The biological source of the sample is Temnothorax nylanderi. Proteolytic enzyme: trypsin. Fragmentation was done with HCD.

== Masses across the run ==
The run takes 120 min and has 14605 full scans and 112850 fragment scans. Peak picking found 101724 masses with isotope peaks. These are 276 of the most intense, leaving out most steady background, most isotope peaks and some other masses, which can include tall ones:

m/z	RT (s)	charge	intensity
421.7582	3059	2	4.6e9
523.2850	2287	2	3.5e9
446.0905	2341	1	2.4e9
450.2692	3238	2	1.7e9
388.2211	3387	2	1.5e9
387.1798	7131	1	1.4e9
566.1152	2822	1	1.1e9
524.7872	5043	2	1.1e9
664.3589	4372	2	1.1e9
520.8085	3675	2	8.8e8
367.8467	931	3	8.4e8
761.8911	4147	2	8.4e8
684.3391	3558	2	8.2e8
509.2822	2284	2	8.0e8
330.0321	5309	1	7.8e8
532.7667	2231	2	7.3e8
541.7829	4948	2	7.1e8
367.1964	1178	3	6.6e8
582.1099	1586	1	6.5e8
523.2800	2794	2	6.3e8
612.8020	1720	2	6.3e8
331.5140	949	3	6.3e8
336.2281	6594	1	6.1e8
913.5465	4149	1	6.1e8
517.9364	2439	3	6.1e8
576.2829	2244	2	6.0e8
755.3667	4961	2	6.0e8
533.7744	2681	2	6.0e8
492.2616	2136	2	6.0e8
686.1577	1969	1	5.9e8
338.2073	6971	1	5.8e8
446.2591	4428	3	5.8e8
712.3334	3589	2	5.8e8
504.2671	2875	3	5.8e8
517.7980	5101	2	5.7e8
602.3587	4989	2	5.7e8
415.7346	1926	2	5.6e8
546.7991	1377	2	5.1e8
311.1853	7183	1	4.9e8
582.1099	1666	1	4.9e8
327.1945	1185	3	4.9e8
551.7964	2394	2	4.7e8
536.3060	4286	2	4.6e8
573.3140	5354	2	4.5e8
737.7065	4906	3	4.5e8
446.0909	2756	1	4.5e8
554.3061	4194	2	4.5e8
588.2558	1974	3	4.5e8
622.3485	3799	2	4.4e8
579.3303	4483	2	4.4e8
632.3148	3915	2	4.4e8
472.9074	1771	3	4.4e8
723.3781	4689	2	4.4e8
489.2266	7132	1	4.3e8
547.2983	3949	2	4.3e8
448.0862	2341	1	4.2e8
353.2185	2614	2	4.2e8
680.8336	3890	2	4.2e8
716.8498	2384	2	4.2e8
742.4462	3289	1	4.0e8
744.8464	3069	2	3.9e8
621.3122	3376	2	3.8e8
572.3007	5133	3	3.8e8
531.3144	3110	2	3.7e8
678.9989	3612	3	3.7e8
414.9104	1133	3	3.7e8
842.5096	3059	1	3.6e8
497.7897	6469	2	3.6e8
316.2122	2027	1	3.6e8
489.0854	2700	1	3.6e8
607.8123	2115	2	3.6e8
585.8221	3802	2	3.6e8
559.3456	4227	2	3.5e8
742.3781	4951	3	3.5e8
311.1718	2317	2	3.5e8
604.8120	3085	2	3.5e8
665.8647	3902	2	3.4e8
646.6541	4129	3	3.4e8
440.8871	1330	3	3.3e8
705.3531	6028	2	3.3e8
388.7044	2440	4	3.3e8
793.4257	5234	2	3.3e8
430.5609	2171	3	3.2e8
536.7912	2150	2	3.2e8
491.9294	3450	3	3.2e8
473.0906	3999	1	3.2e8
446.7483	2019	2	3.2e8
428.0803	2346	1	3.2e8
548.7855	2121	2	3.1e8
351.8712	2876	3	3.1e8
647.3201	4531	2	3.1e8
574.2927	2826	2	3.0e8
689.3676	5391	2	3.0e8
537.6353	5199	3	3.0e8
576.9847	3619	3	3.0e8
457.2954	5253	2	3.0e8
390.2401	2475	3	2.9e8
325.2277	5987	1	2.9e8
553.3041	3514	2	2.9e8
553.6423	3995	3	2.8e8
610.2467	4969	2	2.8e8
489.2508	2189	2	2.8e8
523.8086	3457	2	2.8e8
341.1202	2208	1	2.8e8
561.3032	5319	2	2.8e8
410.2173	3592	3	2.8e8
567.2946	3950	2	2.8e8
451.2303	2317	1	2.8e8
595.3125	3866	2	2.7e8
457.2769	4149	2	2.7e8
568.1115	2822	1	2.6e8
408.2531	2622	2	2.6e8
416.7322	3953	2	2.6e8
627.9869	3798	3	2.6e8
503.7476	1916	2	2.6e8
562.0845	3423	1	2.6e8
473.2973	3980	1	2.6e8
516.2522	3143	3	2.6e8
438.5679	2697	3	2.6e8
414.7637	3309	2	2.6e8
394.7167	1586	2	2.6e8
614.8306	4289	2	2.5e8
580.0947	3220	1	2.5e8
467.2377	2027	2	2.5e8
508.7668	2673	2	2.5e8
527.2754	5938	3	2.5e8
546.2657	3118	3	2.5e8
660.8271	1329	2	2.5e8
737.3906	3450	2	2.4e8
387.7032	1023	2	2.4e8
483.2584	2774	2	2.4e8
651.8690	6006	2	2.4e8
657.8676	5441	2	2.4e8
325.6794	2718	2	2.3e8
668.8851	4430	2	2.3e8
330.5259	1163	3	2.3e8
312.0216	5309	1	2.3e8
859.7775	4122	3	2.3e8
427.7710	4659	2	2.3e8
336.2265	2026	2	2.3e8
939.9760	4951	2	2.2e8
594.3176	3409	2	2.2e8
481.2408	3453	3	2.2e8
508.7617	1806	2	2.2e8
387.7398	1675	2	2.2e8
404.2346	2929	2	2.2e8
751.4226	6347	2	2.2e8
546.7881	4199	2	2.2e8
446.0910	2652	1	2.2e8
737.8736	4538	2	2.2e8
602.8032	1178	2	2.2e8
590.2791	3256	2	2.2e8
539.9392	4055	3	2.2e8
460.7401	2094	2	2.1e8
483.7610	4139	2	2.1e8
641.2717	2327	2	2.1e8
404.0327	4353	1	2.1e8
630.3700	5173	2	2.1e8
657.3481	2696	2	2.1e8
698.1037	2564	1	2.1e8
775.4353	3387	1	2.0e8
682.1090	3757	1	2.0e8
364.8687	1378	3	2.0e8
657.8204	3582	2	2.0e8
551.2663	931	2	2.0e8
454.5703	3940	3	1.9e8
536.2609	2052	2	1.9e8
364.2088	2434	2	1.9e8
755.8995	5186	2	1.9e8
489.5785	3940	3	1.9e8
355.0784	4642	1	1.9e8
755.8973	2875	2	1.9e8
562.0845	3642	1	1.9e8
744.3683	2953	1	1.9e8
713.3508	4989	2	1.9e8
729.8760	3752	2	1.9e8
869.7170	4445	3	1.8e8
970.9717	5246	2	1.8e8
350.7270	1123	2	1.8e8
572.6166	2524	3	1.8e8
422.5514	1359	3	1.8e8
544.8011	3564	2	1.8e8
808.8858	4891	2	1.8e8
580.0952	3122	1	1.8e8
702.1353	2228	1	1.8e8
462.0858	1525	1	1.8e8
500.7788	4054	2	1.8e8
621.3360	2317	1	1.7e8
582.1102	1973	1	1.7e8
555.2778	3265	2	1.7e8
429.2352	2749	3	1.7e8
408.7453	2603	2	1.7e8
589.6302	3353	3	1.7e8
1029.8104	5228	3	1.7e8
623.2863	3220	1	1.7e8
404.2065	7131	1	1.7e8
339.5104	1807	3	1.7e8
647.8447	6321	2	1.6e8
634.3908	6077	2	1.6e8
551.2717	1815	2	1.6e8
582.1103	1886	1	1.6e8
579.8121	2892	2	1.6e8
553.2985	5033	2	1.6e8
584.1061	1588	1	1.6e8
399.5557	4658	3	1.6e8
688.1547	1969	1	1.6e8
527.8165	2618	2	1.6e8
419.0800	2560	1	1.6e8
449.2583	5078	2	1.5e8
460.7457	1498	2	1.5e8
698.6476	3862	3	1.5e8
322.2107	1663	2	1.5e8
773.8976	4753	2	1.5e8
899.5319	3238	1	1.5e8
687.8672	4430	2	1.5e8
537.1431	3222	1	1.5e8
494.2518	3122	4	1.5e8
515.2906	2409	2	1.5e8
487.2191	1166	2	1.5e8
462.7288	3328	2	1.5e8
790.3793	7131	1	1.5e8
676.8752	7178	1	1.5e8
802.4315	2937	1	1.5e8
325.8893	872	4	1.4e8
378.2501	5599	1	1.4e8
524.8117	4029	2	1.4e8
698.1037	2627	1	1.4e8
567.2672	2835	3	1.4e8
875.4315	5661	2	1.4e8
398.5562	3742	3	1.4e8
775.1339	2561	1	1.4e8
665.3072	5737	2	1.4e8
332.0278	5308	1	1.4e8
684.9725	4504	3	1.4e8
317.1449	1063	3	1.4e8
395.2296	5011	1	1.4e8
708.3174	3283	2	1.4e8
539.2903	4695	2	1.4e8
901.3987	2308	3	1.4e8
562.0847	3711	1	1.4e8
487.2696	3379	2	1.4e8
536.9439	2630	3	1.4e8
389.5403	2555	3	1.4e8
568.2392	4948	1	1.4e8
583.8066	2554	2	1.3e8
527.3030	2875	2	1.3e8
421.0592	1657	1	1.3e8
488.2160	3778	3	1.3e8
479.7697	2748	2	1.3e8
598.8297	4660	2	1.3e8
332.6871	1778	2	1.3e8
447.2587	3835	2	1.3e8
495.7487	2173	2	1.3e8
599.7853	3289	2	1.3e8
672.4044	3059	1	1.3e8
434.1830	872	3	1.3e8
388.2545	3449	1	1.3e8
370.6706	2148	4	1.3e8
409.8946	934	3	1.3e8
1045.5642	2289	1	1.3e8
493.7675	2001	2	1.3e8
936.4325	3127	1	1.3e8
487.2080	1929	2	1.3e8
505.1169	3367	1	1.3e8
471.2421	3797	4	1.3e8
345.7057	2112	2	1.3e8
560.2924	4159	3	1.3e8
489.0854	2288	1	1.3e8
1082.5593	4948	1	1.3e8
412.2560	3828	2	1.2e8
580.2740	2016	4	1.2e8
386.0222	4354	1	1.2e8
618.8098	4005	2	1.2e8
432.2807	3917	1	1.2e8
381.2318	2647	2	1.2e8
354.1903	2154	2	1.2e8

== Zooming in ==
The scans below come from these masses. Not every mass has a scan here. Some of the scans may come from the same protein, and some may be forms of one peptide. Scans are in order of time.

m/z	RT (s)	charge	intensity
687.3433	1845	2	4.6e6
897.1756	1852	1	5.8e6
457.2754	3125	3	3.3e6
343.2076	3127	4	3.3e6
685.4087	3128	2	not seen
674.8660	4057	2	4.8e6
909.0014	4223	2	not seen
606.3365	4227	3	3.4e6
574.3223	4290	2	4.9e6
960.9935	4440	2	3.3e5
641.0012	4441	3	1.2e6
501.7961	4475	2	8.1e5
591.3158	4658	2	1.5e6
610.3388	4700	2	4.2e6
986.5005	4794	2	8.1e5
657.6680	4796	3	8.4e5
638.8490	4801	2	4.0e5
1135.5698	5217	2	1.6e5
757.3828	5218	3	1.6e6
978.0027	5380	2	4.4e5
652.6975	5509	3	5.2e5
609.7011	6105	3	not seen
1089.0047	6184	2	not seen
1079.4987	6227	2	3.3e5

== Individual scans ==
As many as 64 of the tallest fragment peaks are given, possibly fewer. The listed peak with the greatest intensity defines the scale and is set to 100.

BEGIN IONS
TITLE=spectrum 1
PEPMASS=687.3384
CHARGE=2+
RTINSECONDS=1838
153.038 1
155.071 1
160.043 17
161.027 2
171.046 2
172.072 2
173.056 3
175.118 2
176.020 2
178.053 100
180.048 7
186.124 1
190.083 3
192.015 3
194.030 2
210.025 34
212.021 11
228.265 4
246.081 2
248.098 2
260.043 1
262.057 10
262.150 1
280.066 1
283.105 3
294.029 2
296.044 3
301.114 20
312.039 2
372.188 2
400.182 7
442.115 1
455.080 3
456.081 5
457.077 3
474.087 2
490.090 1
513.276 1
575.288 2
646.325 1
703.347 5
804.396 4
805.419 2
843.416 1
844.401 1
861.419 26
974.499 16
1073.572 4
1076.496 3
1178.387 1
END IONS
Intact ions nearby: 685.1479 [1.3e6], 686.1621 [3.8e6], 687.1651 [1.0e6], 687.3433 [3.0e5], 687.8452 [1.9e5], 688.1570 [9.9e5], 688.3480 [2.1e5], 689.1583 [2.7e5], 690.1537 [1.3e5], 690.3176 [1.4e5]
Annotation:
y1: 175.118
y2: 262.150
y5: 575.288
y6: 646.325
y7: 703.347
y8: 804.396
y9: 861.419
y10: 974.499
y11: 1073.572
b2: 173.056
b3: 301.114
b4: 400.182
b3-18: 283.105
a4: 372.188
Leading candidate: DGQVIGTGAGQQSR (prob. 0.90)

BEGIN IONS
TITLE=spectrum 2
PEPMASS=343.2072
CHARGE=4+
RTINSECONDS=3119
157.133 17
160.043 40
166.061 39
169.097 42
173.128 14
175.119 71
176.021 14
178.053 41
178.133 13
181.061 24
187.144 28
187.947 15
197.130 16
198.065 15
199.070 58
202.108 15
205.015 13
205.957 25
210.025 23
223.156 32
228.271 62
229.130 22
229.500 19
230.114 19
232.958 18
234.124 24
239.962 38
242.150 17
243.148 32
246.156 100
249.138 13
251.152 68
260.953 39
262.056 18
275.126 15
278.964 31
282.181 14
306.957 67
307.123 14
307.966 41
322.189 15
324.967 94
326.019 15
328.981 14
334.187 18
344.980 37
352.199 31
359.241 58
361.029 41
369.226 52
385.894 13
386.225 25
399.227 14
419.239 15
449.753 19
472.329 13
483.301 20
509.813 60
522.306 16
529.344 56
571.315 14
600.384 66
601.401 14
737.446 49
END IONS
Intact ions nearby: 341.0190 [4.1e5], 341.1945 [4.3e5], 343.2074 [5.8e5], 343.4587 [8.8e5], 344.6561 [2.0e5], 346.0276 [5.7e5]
Annotation:
y1: 175.119
y2: 246.156
y3: 359.241
y4: 472.329
y5: 529.344
y6: 600.384
y7: 737.446
y7^2: 369.226
y10^2: 509.813
y11^3: 385.894
b3: 352.199
b9^2: 449.753
y2-17: 229.130
b2-18: 197.130
b3-18: 334.187
a2: 187.144
internal AGI: 242.150
internal PAI: 282.181
internal AIH: 322.189
internal LHPA: 419.239
Leading candidate: TLHPAIHAGILAR (prob. 0.99)

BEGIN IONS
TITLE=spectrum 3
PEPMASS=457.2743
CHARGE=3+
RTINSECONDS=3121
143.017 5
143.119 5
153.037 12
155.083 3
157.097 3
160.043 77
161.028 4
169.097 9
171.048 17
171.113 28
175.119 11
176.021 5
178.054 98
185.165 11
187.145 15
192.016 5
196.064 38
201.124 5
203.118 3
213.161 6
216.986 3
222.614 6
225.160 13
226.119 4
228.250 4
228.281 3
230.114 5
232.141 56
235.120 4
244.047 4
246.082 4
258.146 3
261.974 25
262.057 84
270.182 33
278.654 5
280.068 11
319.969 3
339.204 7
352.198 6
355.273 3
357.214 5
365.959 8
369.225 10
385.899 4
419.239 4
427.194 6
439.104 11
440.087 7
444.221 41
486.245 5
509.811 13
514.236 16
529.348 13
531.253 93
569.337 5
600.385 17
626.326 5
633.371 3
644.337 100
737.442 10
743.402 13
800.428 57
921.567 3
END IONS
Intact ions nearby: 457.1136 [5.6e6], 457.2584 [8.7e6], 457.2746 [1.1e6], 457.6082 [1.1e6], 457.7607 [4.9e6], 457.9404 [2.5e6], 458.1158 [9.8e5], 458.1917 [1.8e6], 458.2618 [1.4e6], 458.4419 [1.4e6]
The same neutral mass as scan 2, in a different charge state and at about the same time. The peaks in common include scan 2's b3, y1, y5, y6, y7, y7^2, y10^2 and y11^3.
Annotation:
y1: 175.119
y5: 529.348
y6: 600.385
y7: 737.442
y7^2: 369.225
y9: 921.567
y10^2: 509.811
y11^3: 385.899
b3: 352.198
b6: 633.371
a2: 187.145
Leading candidate: TLHPAIHAGILAR (prob. 0.90)
Looks chimeric with: LGVLSPDGR (2+, m/z 457.26): b2 171.113, y2 232.141, b3 270.182, y4 444.221, y5 531.253, y6 644.337, y7 743.402, y8 800.428

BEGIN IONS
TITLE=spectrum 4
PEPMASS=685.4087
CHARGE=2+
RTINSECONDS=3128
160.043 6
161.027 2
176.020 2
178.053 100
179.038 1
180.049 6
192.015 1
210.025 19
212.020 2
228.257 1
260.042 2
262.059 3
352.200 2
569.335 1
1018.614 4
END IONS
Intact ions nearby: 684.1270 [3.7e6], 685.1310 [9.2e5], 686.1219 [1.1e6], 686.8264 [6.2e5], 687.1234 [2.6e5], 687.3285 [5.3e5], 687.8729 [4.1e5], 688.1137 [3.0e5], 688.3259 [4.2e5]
Annotation:
y10: 1018.614
b3: 352.200
Leading candidate: TLHPAIHAGILAR (prob. 0.60); something else (prob. 0.40)

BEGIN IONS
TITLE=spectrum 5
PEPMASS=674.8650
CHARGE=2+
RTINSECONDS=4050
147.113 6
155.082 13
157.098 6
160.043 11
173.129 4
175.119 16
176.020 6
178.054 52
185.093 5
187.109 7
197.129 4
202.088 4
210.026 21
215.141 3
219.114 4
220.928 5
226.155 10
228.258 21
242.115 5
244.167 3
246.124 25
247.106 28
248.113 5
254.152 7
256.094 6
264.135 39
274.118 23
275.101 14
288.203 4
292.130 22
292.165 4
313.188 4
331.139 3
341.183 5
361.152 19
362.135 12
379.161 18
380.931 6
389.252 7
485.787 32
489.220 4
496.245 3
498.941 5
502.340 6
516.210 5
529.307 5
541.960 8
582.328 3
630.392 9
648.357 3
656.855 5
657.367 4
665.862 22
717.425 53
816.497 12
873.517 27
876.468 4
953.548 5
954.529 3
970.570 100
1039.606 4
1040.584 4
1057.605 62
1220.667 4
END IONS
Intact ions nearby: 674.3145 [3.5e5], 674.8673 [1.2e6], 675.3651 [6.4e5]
Annotation:
y1: 175.119
y2: 288.203
y3: 389.252
y4: 502.340
y5: 630.392
y6: 717.425
y7: 816.497
y8: 873.517
y9: 970.570
y9^2: 485.787
y10: 1057.605
y10^2: 529.307
y11: 1220.667
b2: 292.130
b3: 379.161
y9-17: 953.548
y10-18: 1039.606
y10-17: 1040.584
b2-18: 274.118
b2-17: 275.101
b3-18: 361.152
b3-17: 362.135
b5-17: 516.210
a2: 264.135
p-18^2: 665.862
internal PG: 155.082
internal GV: 157.098
internal SP: 185.093
internal VS: 187.109
internal LT-18: 197.129
internal LT: 215.141
internal SPG: 242.115
internal PGV: 254.152
internal SPGV: 341.183
internal PGVSQL: 582.328
Leading candidate: QYSPGVSQLTLR (prob. 0.99)

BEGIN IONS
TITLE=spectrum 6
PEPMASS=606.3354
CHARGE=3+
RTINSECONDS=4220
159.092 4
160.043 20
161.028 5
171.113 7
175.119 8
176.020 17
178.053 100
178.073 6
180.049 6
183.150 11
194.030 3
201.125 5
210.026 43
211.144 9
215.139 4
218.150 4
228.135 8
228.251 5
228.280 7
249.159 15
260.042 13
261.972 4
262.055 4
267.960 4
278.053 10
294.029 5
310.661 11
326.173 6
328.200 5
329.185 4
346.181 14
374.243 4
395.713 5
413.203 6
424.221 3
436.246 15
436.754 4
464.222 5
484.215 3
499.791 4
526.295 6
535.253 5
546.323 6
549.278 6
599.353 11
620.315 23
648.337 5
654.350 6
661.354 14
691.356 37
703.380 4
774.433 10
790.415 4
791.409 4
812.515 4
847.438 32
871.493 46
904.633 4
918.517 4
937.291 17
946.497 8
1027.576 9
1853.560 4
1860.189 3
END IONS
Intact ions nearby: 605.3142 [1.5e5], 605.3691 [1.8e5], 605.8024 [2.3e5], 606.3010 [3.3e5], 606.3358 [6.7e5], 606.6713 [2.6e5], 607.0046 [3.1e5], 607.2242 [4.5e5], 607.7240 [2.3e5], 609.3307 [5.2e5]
Annotation:
y2: 218.150
y5: 546.323
y6: 661.354
y7: 774.433
y8: 871.493
y8^2: 436.246
y10: 1027.576
y12^2: 599.353
b6: 549.278
b7: 620.315
b7^2: 310.661
b8: 691.356
b8^2: 346.181
b9: 790.415
b9^2: 395.713
b10: 847.438
b10^2: 424.221
b11: 946.497
y2-17: 201.125
y3-18: 328.200
y3-17: 329.185
b17-18^2: 791.409
a11: 918.517
internal AVG: 228.135
internal PLD: 326.173
internal PLDS: 413.203
Leading candidate: HVSPAGAAVGVPLDSIQAK (prob. 0.99)

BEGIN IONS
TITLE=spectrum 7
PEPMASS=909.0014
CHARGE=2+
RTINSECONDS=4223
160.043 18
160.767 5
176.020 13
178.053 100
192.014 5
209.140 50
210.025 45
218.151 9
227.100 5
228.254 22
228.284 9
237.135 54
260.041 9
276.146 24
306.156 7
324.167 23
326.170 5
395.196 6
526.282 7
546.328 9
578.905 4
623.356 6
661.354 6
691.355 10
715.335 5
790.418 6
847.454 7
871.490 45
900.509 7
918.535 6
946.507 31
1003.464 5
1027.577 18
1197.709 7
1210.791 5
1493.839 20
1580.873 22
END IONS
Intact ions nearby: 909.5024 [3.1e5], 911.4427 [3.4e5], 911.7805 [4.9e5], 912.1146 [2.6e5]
Same neutral mass as scan 6, at another charge and at about the same time. Recurring here: that scan's b9, b10, b11, y2, y5, y6, y8 and y10.
Annotation:
y2: 218.151
y5: 546.328
y6: 661.354
y8: 871.490
y10: 1027.577
y16: 1493.839
y17: 1580.873
b2: 237.135
b3: 324.167
b8: 691.355
b9: 790.418
b10: 847.454
b11: 946.507
b3-18: 306.156
a2: 209.140
internal PLD: 326.170
Leading candidate: HVSPAGAAVGVPLDSIQAK (prob. 0.99)

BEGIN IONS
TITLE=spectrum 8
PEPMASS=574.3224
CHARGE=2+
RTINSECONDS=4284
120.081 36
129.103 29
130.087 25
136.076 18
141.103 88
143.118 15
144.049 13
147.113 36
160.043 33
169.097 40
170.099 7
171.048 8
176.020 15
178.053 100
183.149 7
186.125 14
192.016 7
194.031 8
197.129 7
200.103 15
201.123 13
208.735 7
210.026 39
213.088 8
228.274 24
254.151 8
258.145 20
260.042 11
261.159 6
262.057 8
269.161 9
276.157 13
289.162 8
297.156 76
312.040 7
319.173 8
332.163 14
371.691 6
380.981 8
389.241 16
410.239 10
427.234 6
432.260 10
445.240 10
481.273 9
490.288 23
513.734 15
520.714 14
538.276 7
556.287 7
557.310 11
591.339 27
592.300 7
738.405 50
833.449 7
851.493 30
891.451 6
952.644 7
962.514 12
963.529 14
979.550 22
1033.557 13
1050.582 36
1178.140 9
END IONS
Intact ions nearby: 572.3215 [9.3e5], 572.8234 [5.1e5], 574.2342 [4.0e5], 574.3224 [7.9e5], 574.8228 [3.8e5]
Annotation:
y1: 147.113
y2: 276.157
y3: 389.241
y4: 490.288
y5: 591.339
y6: 738.405
y7: 851.493
y8: 979.550
y9: 1050.582
b2: 169.097
b3: 297.156
b4: 410.239
b5: 557.310
y1-18: 129.103
y1-17: 130.087
y2-18: 258.145
y8-17: 962.514
y8-18^2: 481.273
y9-17: 1033.557
a2: 141.103
a3: 269.161
internal AQ: 200.103
internal IF: 261.159
imm F: 120.081
b2 13C: 170.099
Leading candidate: PAQIFTTLEK (prob. 0.99)

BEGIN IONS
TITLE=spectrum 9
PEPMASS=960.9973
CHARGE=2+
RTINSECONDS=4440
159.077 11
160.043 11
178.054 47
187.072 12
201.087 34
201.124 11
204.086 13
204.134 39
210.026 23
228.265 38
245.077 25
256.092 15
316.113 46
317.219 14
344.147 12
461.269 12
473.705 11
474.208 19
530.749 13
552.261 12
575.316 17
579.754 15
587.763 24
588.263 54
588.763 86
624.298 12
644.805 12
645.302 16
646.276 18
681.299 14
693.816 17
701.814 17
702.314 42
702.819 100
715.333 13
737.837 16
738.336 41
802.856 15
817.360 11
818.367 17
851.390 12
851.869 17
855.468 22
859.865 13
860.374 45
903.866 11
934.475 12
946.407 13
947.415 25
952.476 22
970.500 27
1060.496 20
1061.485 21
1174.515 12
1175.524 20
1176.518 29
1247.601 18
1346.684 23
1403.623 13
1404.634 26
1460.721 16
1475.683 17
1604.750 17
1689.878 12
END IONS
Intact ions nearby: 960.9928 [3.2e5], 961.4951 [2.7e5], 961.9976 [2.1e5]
Annotation:
y2: 204.134
y3: 317.219
y5: 461.269
y6: 575.316
b8: 855.468
b9: 970.500
b11: 1247.601
b11^2: 624.298
b12: 1346.684
b13: 1460.721
b15: 1604.750
y9-17: 934.475
p-17^2: 952.476
Leading candidate: RAEISNAIDNYVNGSIGK (prob. 0.90)

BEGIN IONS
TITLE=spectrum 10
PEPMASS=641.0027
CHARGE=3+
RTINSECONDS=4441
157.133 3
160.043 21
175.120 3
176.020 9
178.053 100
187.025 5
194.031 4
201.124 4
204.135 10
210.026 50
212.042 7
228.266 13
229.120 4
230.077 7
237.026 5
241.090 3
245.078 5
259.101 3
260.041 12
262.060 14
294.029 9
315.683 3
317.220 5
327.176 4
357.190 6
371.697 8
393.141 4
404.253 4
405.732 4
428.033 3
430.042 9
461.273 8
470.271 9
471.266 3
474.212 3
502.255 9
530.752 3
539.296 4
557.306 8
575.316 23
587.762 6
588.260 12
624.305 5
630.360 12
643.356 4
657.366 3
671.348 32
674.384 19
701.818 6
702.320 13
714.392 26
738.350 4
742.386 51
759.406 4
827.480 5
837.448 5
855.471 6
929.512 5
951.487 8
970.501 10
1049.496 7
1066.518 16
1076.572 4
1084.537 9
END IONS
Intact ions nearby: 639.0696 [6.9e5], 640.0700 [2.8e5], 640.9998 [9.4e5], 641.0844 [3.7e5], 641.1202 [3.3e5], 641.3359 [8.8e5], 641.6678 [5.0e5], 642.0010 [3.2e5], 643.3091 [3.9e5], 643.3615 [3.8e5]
The same neutral mass as scan 9, at another charge and at about the same time. Shared peaks include that scan's b8, b9, b11^2, y2, y3, y5 and y6.
Annotation:
y2: 204.135
y3: 317.220
y4: 404.253
y5: 461.273
y6: 575.316
y7: 674.384
y8: 837.448
y9: 951.487
y10: 1066.518
b3: 357.190
b4: 470.271
b5: 557.306
b6: 671.348
b7: 742.386
b7^2: 371.697
b8: 855.471
b9: 970.501
b10: 1084.537
b11^2: 624.305
y10-17: 1049.496
b5-18: 539.296
b6-18^2: 327.176
a6: 643.356
a7: 714.392
a8: 827.480
internal DNY: 393.141
Leading candidate: RAEISNAIDNYVNGSIGK (prob. 0.90)

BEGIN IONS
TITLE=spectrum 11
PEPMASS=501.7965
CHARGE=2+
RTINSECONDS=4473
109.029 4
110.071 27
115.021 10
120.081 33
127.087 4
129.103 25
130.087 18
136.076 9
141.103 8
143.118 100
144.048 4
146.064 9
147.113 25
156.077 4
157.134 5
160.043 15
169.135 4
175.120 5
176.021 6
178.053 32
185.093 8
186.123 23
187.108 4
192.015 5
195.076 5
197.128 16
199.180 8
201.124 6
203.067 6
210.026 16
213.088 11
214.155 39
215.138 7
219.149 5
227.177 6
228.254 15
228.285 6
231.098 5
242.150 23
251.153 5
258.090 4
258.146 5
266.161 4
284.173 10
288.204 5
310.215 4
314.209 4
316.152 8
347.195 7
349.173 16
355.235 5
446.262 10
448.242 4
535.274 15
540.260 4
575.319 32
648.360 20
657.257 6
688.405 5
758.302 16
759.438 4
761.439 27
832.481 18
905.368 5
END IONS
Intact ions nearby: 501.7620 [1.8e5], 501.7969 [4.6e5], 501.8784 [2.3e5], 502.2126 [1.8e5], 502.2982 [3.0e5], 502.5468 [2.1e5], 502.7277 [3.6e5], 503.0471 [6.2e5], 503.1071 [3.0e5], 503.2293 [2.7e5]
Annotation:
y1: 147.113
y3: 349.173
y4: 448.242
y5: 535.274
y6: 648.360
y7: 761.439
y8: 832.481
b2: 242.150
b3: 355.235
y1-18: 129.103
y1-17: 130.087
a1: 143.118
a2: 214.155
internal LLS: 314.209
Leading candidate: [Carbamidomethyl]-LALLSVSDK (prob. 0.85); something else (prob. 0.15)

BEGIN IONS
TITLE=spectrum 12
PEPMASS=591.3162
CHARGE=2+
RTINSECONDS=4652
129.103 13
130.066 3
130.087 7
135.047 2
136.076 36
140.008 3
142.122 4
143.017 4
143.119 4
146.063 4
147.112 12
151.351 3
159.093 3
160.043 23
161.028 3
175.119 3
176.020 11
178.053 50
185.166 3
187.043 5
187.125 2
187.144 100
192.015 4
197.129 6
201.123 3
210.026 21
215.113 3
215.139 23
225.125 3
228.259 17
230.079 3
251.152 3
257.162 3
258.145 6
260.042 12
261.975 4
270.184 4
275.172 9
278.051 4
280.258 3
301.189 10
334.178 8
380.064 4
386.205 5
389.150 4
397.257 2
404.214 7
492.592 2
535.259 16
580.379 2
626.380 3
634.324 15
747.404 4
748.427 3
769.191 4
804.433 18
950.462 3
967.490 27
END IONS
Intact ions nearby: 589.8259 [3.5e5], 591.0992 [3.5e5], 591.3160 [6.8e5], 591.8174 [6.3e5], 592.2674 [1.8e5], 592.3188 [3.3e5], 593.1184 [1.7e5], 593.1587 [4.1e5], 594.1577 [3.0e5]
Annotation:
y1: 147.112
y2: 275.172
y3: 404.214
y4: 535.259
y5: 634.324
y6: 747.404
y7: 804.433
y8: 967.490
b2: 215.139
y1-18: 129.103
y1-17: 130.087
y2-18: 257.162
y2-17: 258.145
y3-18: 386.205
y8-17: 950.462
b2-18: 197.129
a2: 187.144
internal GLV: 270.184
internal LYG: 334.178
internal MEQ: 389.150
imm Y: 136.076
Leading candidate: TLYGLVMEQK (prob. 0.99)

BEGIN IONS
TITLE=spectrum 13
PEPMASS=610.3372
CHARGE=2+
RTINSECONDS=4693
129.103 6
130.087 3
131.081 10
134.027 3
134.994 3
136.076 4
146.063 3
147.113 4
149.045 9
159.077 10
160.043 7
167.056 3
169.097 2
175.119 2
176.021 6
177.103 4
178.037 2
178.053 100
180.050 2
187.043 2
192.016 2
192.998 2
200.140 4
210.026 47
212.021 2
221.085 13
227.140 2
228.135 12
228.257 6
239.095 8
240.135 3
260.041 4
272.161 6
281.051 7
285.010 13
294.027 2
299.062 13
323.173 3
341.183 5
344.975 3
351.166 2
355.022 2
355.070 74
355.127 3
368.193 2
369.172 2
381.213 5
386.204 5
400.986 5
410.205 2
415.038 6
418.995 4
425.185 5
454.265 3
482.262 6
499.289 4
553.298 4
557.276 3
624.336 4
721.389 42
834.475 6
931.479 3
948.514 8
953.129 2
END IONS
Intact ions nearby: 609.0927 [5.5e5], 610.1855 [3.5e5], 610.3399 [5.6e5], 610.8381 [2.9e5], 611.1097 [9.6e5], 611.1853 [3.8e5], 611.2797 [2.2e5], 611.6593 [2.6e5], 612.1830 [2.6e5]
Annotation:
y1: 147.113
y3: 381.213
y4: 482.262
y5: 553.298
y6: 624.336
y7: 721.389
y8: 834.475
y9: 948.514
b2: 159.077
b3: 272.161
b4: 386.204
b5: 499.289
y1-18: 129.103
y1-17: 130.087
b4-18: 368.193
a2: 131.081
internal PAA: 240.135
internal PAAT: 341.183
Leading candidate: SALNLPAATSFK (prob. 0.99)

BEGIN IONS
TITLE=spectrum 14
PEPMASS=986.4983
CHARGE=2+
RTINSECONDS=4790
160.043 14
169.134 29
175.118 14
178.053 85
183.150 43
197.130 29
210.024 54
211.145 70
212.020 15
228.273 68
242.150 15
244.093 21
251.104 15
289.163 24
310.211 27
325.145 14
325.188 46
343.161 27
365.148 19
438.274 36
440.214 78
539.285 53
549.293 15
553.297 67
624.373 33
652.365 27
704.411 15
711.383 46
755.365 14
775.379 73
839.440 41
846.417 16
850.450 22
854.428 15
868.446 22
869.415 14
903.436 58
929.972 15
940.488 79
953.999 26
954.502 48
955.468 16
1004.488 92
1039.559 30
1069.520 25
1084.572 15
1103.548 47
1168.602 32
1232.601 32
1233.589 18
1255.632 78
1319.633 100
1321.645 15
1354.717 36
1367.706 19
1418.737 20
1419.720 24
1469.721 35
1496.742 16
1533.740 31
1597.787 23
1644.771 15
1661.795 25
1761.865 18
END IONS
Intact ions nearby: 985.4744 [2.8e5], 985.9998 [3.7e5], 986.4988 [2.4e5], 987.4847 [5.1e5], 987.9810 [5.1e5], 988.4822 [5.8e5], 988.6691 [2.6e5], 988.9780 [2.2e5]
Annotation:
y1: 175.118
y3: 289.163
y7: 775.379
y8: 846.417
y9: 903.436
y10: 1004.488
y11: 1103.548
y12: 1232.601
y13: 1319.633
y15: 1533.740
y16: 1661.795
b2: 211.145
b3: 310.211
b4: 438.274
b5: 553.297
b6: 652.365
b8: 868.446
y7-64: 711.383
y9-64: 839.440
y10-64: 940.488
y11-64: 1039.559
y12-64: 1168.602
y13-64: 1255.632
y15-64: 1469.721
y16-64: 1597.787
y16-17: 1644.771
a2: 183.150
a6: 624.373
p-64^2: 953.999
internal PVQ: 325.188
internal VQD: 343.161
internal PVQD: 440.214
internal PVQDV: 539.285
p-64^2 13C: 954.502
Leading candidate: LPVQDVSEVTGAPEM[Oxidation]LGGR isolated at M+1 (prob. 0.99)

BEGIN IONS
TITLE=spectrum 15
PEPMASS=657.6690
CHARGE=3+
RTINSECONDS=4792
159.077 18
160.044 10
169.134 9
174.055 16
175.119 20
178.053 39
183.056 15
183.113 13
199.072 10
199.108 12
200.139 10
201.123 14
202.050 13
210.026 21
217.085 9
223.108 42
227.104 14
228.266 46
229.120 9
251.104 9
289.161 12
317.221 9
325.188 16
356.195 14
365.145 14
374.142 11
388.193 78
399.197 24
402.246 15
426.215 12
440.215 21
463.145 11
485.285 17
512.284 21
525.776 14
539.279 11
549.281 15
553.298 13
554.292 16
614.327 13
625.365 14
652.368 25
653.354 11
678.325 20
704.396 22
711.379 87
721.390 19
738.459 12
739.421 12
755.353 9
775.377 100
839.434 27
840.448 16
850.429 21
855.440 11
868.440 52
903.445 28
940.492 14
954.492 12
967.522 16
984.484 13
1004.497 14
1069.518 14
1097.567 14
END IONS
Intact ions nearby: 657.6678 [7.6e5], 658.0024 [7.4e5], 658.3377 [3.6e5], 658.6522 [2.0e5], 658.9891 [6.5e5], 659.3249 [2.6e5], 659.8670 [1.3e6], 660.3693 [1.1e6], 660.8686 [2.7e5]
Annotation:
y1: 175.119
y3: 289.161
y4: 402.246
y5: 549.281
y6: 678.325
y7: 775.377
y7^2: 388.193
y9: 903.445
b5: 553.298
b6: 652.368
b8: 868.440
y5-64: 485.285
y6-64: 614.327
y7-64: 711.379
y7-64^2: 356.195
y9-64: 839.434
y10-64: 940.492
b7-18: 721.390
b8-18: 850.429
a8: 840.448
internal PVQ: 325.188
internal PEM[Oxidation]: 374.142
internal PVQD: 440.215
internal PVQDV: 539.279
Leading candidate: LPVQDVSEVTGAPEM[Oxidation]LGGR (prob. 0.99)
Looks chimeric with: SYNIEANIDSYTNTAAVK (3+, m/z 658.65): b2 251.104, y3 317.221, b3 365.145, y7 704.396, y9 954.492, y10 1069.518

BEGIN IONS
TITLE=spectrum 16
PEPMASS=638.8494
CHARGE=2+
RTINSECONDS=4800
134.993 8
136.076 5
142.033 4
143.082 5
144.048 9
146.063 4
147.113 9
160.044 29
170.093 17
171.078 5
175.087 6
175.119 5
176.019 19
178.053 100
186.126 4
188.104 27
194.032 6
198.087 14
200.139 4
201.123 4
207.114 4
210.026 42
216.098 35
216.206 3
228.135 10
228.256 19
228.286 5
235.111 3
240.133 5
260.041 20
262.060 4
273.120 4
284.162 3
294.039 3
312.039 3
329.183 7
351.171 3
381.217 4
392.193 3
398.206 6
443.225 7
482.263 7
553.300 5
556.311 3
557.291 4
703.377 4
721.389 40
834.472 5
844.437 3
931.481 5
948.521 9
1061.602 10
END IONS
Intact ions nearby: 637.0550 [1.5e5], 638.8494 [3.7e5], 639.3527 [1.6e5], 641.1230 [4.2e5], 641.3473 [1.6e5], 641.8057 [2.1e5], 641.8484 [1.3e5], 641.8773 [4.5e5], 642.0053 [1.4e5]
Relative to scan 13, this peptide measures about 57.02 Da heavier. Recurring here: that scan's y1, y3, y4, y5, y7, y8 and y9. Moved by the same mass: scan 13's b2 to 216.098, b3 to 329.183, b4 to 443.225, b5 to 556.311.
Annotation:
y1: 147.113
y3: 381.217
y4: 482.263
y5: 553.300
y7: 721.389
y8: 834.472
y9: 948.521
y10: 1061.602
b2: 216.098
b3: 329.183
b4: 443.225
b5: 556.311
y7-18: 703.377
b2-18: 198.087
a2: 188.104
internal PAA: 240.133
Leading candidate: [Carbamidomethyl]-SALNLPAATSFK (prob. 0.75); something else (prob. 0.25)

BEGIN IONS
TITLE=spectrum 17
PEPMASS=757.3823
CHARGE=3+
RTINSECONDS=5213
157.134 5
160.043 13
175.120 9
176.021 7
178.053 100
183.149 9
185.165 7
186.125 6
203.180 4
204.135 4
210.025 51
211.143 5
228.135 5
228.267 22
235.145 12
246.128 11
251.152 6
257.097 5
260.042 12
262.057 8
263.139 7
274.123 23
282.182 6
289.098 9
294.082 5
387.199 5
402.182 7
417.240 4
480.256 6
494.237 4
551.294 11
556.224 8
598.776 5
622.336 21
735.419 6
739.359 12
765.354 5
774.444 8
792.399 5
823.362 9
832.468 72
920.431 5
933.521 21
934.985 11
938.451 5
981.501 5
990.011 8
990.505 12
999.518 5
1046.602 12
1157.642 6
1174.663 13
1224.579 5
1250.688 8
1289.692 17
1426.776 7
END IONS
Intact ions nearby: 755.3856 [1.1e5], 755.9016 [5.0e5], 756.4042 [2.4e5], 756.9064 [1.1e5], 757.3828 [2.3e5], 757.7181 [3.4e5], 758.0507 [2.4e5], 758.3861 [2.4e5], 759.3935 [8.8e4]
Annotation:
y1: 175.120
y4: 480.256
y5: 551.294
y6: 622.336
y7: 735.419
y8: 832.468
y9: 933.521
y10: 1046.602
y11: 1174.663
y12: 1289.692
y17^2: 934.985
b2: 274.123
b3: 402.182
y11-17: 1157.642
y18-18^2: 990.011
y18-17^2: 990.505
a2: 246.128
internal PLA: 282.182
internal LHDQ: 494.237
Leading candidate: LC[Carbamidomethyl]QVDDLHDQLTPLAAAYAR (prob. 0.99)

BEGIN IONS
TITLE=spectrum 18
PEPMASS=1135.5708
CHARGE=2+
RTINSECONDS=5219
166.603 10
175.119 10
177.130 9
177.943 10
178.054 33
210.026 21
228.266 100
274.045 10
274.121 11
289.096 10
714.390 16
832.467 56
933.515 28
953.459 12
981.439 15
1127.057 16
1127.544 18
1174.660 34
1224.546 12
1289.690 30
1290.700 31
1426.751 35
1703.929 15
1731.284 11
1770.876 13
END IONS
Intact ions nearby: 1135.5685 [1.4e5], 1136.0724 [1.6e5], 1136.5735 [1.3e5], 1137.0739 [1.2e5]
Same neutral mass as scan 17, in a different charge state and at about the same time. The peaks in common include scan 17's b2, y1, y8, y9, y11 and y12.
Annotation:
y1: 175.119
y8: 832.467
y9: 933.515
y11: 1174.660
y12: 1289.690
y13: 1426.751
b2: 274.121
b8: 981.439
b10: 1224.546
p-17^2: 1127.057
internal C[Carbamidomethyl]Q: 289.096
y12 13C: 1290.700
Leading candidate: LC[Carbamidomethyl]QVDDLHDQLTPLAAAYAR (prob. 0.90)

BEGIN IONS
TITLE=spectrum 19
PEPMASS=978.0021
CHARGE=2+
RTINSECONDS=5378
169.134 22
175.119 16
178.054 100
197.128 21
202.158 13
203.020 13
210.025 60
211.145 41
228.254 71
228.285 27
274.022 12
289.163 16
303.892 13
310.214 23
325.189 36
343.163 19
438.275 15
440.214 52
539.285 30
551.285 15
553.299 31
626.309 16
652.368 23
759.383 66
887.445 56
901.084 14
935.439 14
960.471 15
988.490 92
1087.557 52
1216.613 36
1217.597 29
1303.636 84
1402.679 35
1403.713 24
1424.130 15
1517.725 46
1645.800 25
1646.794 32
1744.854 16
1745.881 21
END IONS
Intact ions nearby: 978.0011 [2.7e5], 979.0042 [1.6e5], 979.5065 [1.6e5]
Compared with scan 15, this peptide measures about 16.00 Da lighter. Recurring here: scan 15's b5, b6, y1 and y3. Moved by the same mass: scan 15's y7 to 759.383, y9 to 887.445.
Annotation:
y1: 175.119
y3: 289.163
y7: 759.383
y9: 887.445
y10: 988.490
y11: 1087.557
y12: 1216.613
y13: 1303.636
y15: 1517.725
y16: 1645.800
y17: 1744.854
b2: 211.145
b3: 310.214
b4: 438.275
b5: 553.299
b6: 652.368
internal PV-28: 169.134
internal PV: 197.128
internal PVQ: 325.189
internal VQD: 343.163
internal PVQD: 440.214
internal PVQDV: 539.285
y16 13C: 1646.794
Leading candidate: LPVQDVSEVTGAPEMLGGR (prob. 0.99)

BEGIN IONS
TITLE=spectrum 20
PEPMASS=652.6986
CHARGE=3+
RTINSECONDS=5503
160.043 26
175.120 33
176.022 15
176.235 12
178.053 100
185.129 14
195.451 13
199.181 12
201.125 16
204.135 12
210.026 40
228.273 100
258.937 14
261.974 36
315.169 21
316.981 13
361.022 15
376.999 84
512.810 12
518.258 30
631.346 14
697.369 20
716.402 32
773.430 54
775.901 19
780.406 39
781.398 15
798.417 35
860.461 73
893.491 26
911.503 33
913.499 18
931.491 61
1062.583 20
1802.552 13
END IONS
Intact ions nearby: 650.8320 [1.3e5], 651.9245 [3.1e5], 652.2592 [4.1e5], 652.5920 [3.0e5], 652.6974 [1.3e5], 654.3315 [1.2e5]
Annotation:
y1: 175.120
y7: 716.402
y8: 773.430
y9: 860.461
y10: 931.491
b6: 697.369
b7: 798.417
b8: 911.503
b7-18: 780.406
b8-18: 893.491
Leading candidate: LHEFGLTLIASGGTAQALR isolated at M+1 (prob. 0.90)

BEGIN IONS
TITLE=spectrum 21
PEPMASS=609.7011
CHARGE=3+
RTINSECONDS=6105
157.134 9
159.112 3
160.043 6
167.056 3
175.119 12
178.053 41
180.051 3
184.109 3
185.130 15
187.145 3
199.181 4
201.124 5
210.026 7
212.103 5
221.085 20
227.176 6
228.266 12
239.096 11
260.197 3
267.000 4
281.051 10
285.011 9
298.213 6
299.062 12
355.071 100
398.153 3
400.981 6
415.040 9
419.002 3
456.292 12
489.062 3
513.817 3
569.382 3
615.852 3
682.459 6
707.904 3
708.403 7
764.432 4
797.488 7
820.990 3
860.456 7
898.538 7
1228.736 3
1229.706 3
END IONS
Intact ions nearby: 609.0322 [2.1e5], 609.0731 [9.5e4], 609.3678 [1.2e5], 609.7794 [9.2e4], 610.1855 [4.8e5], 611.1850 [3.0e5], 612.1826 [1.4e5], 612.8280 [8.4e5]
Annotation:
y1: 175.119
y4: 456.292
y5: 569.382
y6: 682.459
y7: 797.488
y8: 898.538
y9^2: 513.817
y13^2: 707.904
y14^2: 764.432
y15^2: 820.990
b2: 185.130
b3: 298.213
a2: 157.134
y13^2 13C: 708.403
Leading candidate: LALLSVSDKTDLLPLAR isolated at M+2 (prob. 0.99)

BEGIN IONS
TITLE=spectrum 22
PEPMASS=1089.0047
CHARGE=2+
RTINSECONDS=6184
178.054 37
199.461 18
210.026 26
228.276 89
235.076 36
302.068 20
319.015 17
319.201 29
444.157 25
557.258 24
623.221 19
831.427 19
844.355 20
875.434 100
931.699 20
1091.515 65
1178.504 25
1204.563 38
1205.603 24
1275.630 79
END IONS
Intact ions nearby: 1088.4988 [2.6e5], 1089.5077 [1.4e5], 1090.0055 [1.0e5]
Annotation:
y3: 319.201
y8: 875.434
y10: 1091.515
y12: 1275.630
b2: 235.076
b6-18: 623.221
internal PC[Carbamidomethyl]DA: 444.157
Leading candidate: M[Oxidation]SSFGDFIALSEPC[Carbamidomethyl]DAITAK isolated at M+1 (prob. 0.90)

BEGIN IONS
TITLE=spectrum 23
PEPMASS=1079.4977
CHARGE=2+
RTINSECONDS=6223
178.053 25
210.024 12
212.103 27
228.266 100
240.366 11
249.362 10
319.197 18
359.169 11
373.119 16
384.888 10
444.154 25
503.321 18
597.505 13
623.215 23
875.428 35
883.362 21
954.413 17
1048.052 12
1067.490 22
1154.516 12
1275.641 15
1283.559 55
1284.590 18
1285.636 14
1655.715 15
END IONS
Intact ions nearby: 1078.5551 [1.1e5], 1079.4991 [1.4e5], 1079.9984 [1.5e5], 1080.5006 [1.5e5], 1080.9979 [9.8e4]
Annotation:
y3: 319.197
y5: 503.321
y8: 875.428
y12: 1275.641
b6: 623.215
b8: 883.362
b9: 954.413
b10: 1067.490
b11: 1154.516
b12: 1283.559
internal PC[Carbamidomethyl]D: 373.119
internal PC[Carbamidomethyl]DA: 444.154
Leading candidate: M[Oxidation]SSFGD[Dehydrated]FIALSEPC[Carbamidomethyl]DAITAK (prob. 0.15); M[Oxidation]S[Dehydrated]SFGDFIALSEPC[Carbamidomethyl]DAITAK (prob. 0.10); M[Oxidation]SS[Dehydrated]FGDFIALSEPC[Carbamidomethyl]DAITAK (prob. 0.10); something else (prob. 0.65)
The site of the modification is ambiguous.

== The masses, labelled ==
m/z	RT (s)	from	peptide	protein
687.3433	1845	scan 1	DGQVIGTGAGQQSR	Bifunctional purine biosynthesis protein ATIC (A0A4S2JP70)
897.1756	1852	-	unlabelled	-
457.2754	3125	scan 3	TLHPAIHAGILAR	Bifunctional purine biosynthesis protein ATIC (A0A4S2JP70)
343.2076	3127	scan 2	TLHPAIHAGILAR	Bifunctional purine biosynthesis protein ATIC (A0A4S2JP70)
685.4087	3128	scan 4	TLHPAIHAGILAR (uncertain)	Bifunctional purine biosynthesis protein ATIC (A0A4S2JP70), if the peptide is right
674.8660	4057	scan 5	QYSPGVSQLTLR	Bifunctional purine biosynthesis protein ATIC (A0A4S2JP70)
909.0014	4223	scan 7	HVSPAGAAVGVPLDSIQAK	Bifunctional purine biosynthesis protein ATIC (A0A4S2JP70)
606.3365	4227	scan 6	HVSPAGAAVGVPLDSIQAK	Bifunctional purine biosynthesis protein ATIC (A0A4S2JP70)
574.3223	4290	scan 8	PAQIFTTLEK	Bifunctional purine biosynthesis protein ATIC (A0A4S2JP70)
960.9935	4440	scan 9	RAEISNAIDNYVNGSIGK	Bifunctional purine biosynthesis protein ATIC (A0A4S2JP70)
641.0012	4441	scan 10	RAEISNAIDNYVNGSIGK	Bifunctional purine biosynthesis protein ATIC (A0A4S2JP70)
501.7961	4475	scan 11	[Carbamidomethyl]-LALLSVSDK	Bifunctional purine biosynthesis protein ATIC (A0A4S2JP70)
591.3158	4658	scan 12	TLYGLVMEQK	Bifunctional purine biosynthesis protein ATIC (A0A4S2JP70)
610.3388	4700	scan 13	SALNLPAATSFK	Bifunctional purine biosynthesis protein ATIC (A0A4S2JP70)
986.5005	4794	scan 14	LPVQDVSEVTGAPEM[Oxidation]LGGR isolated at M+1	Bifunctional purine biosynthesis protein ATIC (A0A4S2JP70)
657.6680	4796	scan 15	LPVQDVSEVTGAPEM[Oxidation]LGGR	Bifunctional purine biosynthesis protein ATIC (A0A4S2JP70)
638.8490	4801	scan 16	[Carbamidomethyl]-SALNLPAATSFK (uncertain)	Bifunctional purine biosynthesis protein ATIC (A0A4S2JP70), if the peptide is right
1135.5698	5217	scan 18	LC[Carbamidomethyl]QVDDLHDQLTPLAAAYAR	Bifunctional purine biosynthesis protein ATIC (A0A4S2JP70)
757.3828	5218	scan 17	LC[Carbamidomethyl]QVDDLHDQLTPLAAAYAR	Bifunctional purine biosynthesis protein ATIC (A0A4S2JP70)
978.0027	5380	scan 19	LPVQDVSEVTGAPEMLGGR	Bifunctional purine biosynthesis protein ATIC (A0A4S2JP70)
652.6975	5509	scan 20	LHEFGLTLIASGGTAQALR isolated at M+1	Bifunctional purine biosynthesis protein ATIC (A0A4S2JP70)
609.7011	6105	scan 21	LALLSVSDKTDLLPLAR isolated at M+2	Bifunctional purine biosynthesis protein ATIC (A0A4S2JP70)
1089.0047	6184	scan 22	M[Oxidation]SSFGDFIALSEPC[Carbamidomethyl]DAITAK isolated at M+1	Bifunctional purine biosynthesis protein ATIC (A0A4S2JP70)
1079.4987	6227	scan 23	M[Oxidation]SSFGD[Dehydrated]FIALSEPC[Carbamidomethyl]DAITAK (only a guess)	Bifunctional purine biosynthesis protein ATIC (A0A4S2JP70), if the peptide is right

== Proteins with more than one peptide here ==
- Scans 1, 2, 3, 5, 6, 7, 8, 9, 10, 11, 12, 13, 14, 15, 17, 18, 19, 20, 21 and 22: 14 peptides of Bifunctional purine biosynthesis protein ATIC (DBV15_03334, A0A4S2JP70, Temnothorax longispinosus). These scans cover residues 6-22, 24-42, 46-64, 67-79, 196-207, 216-225, 255-305, 312-331, 380-389, 440-453 and 486-503 of its 594 residues. Scans 4, 16 and 23 may belong here too.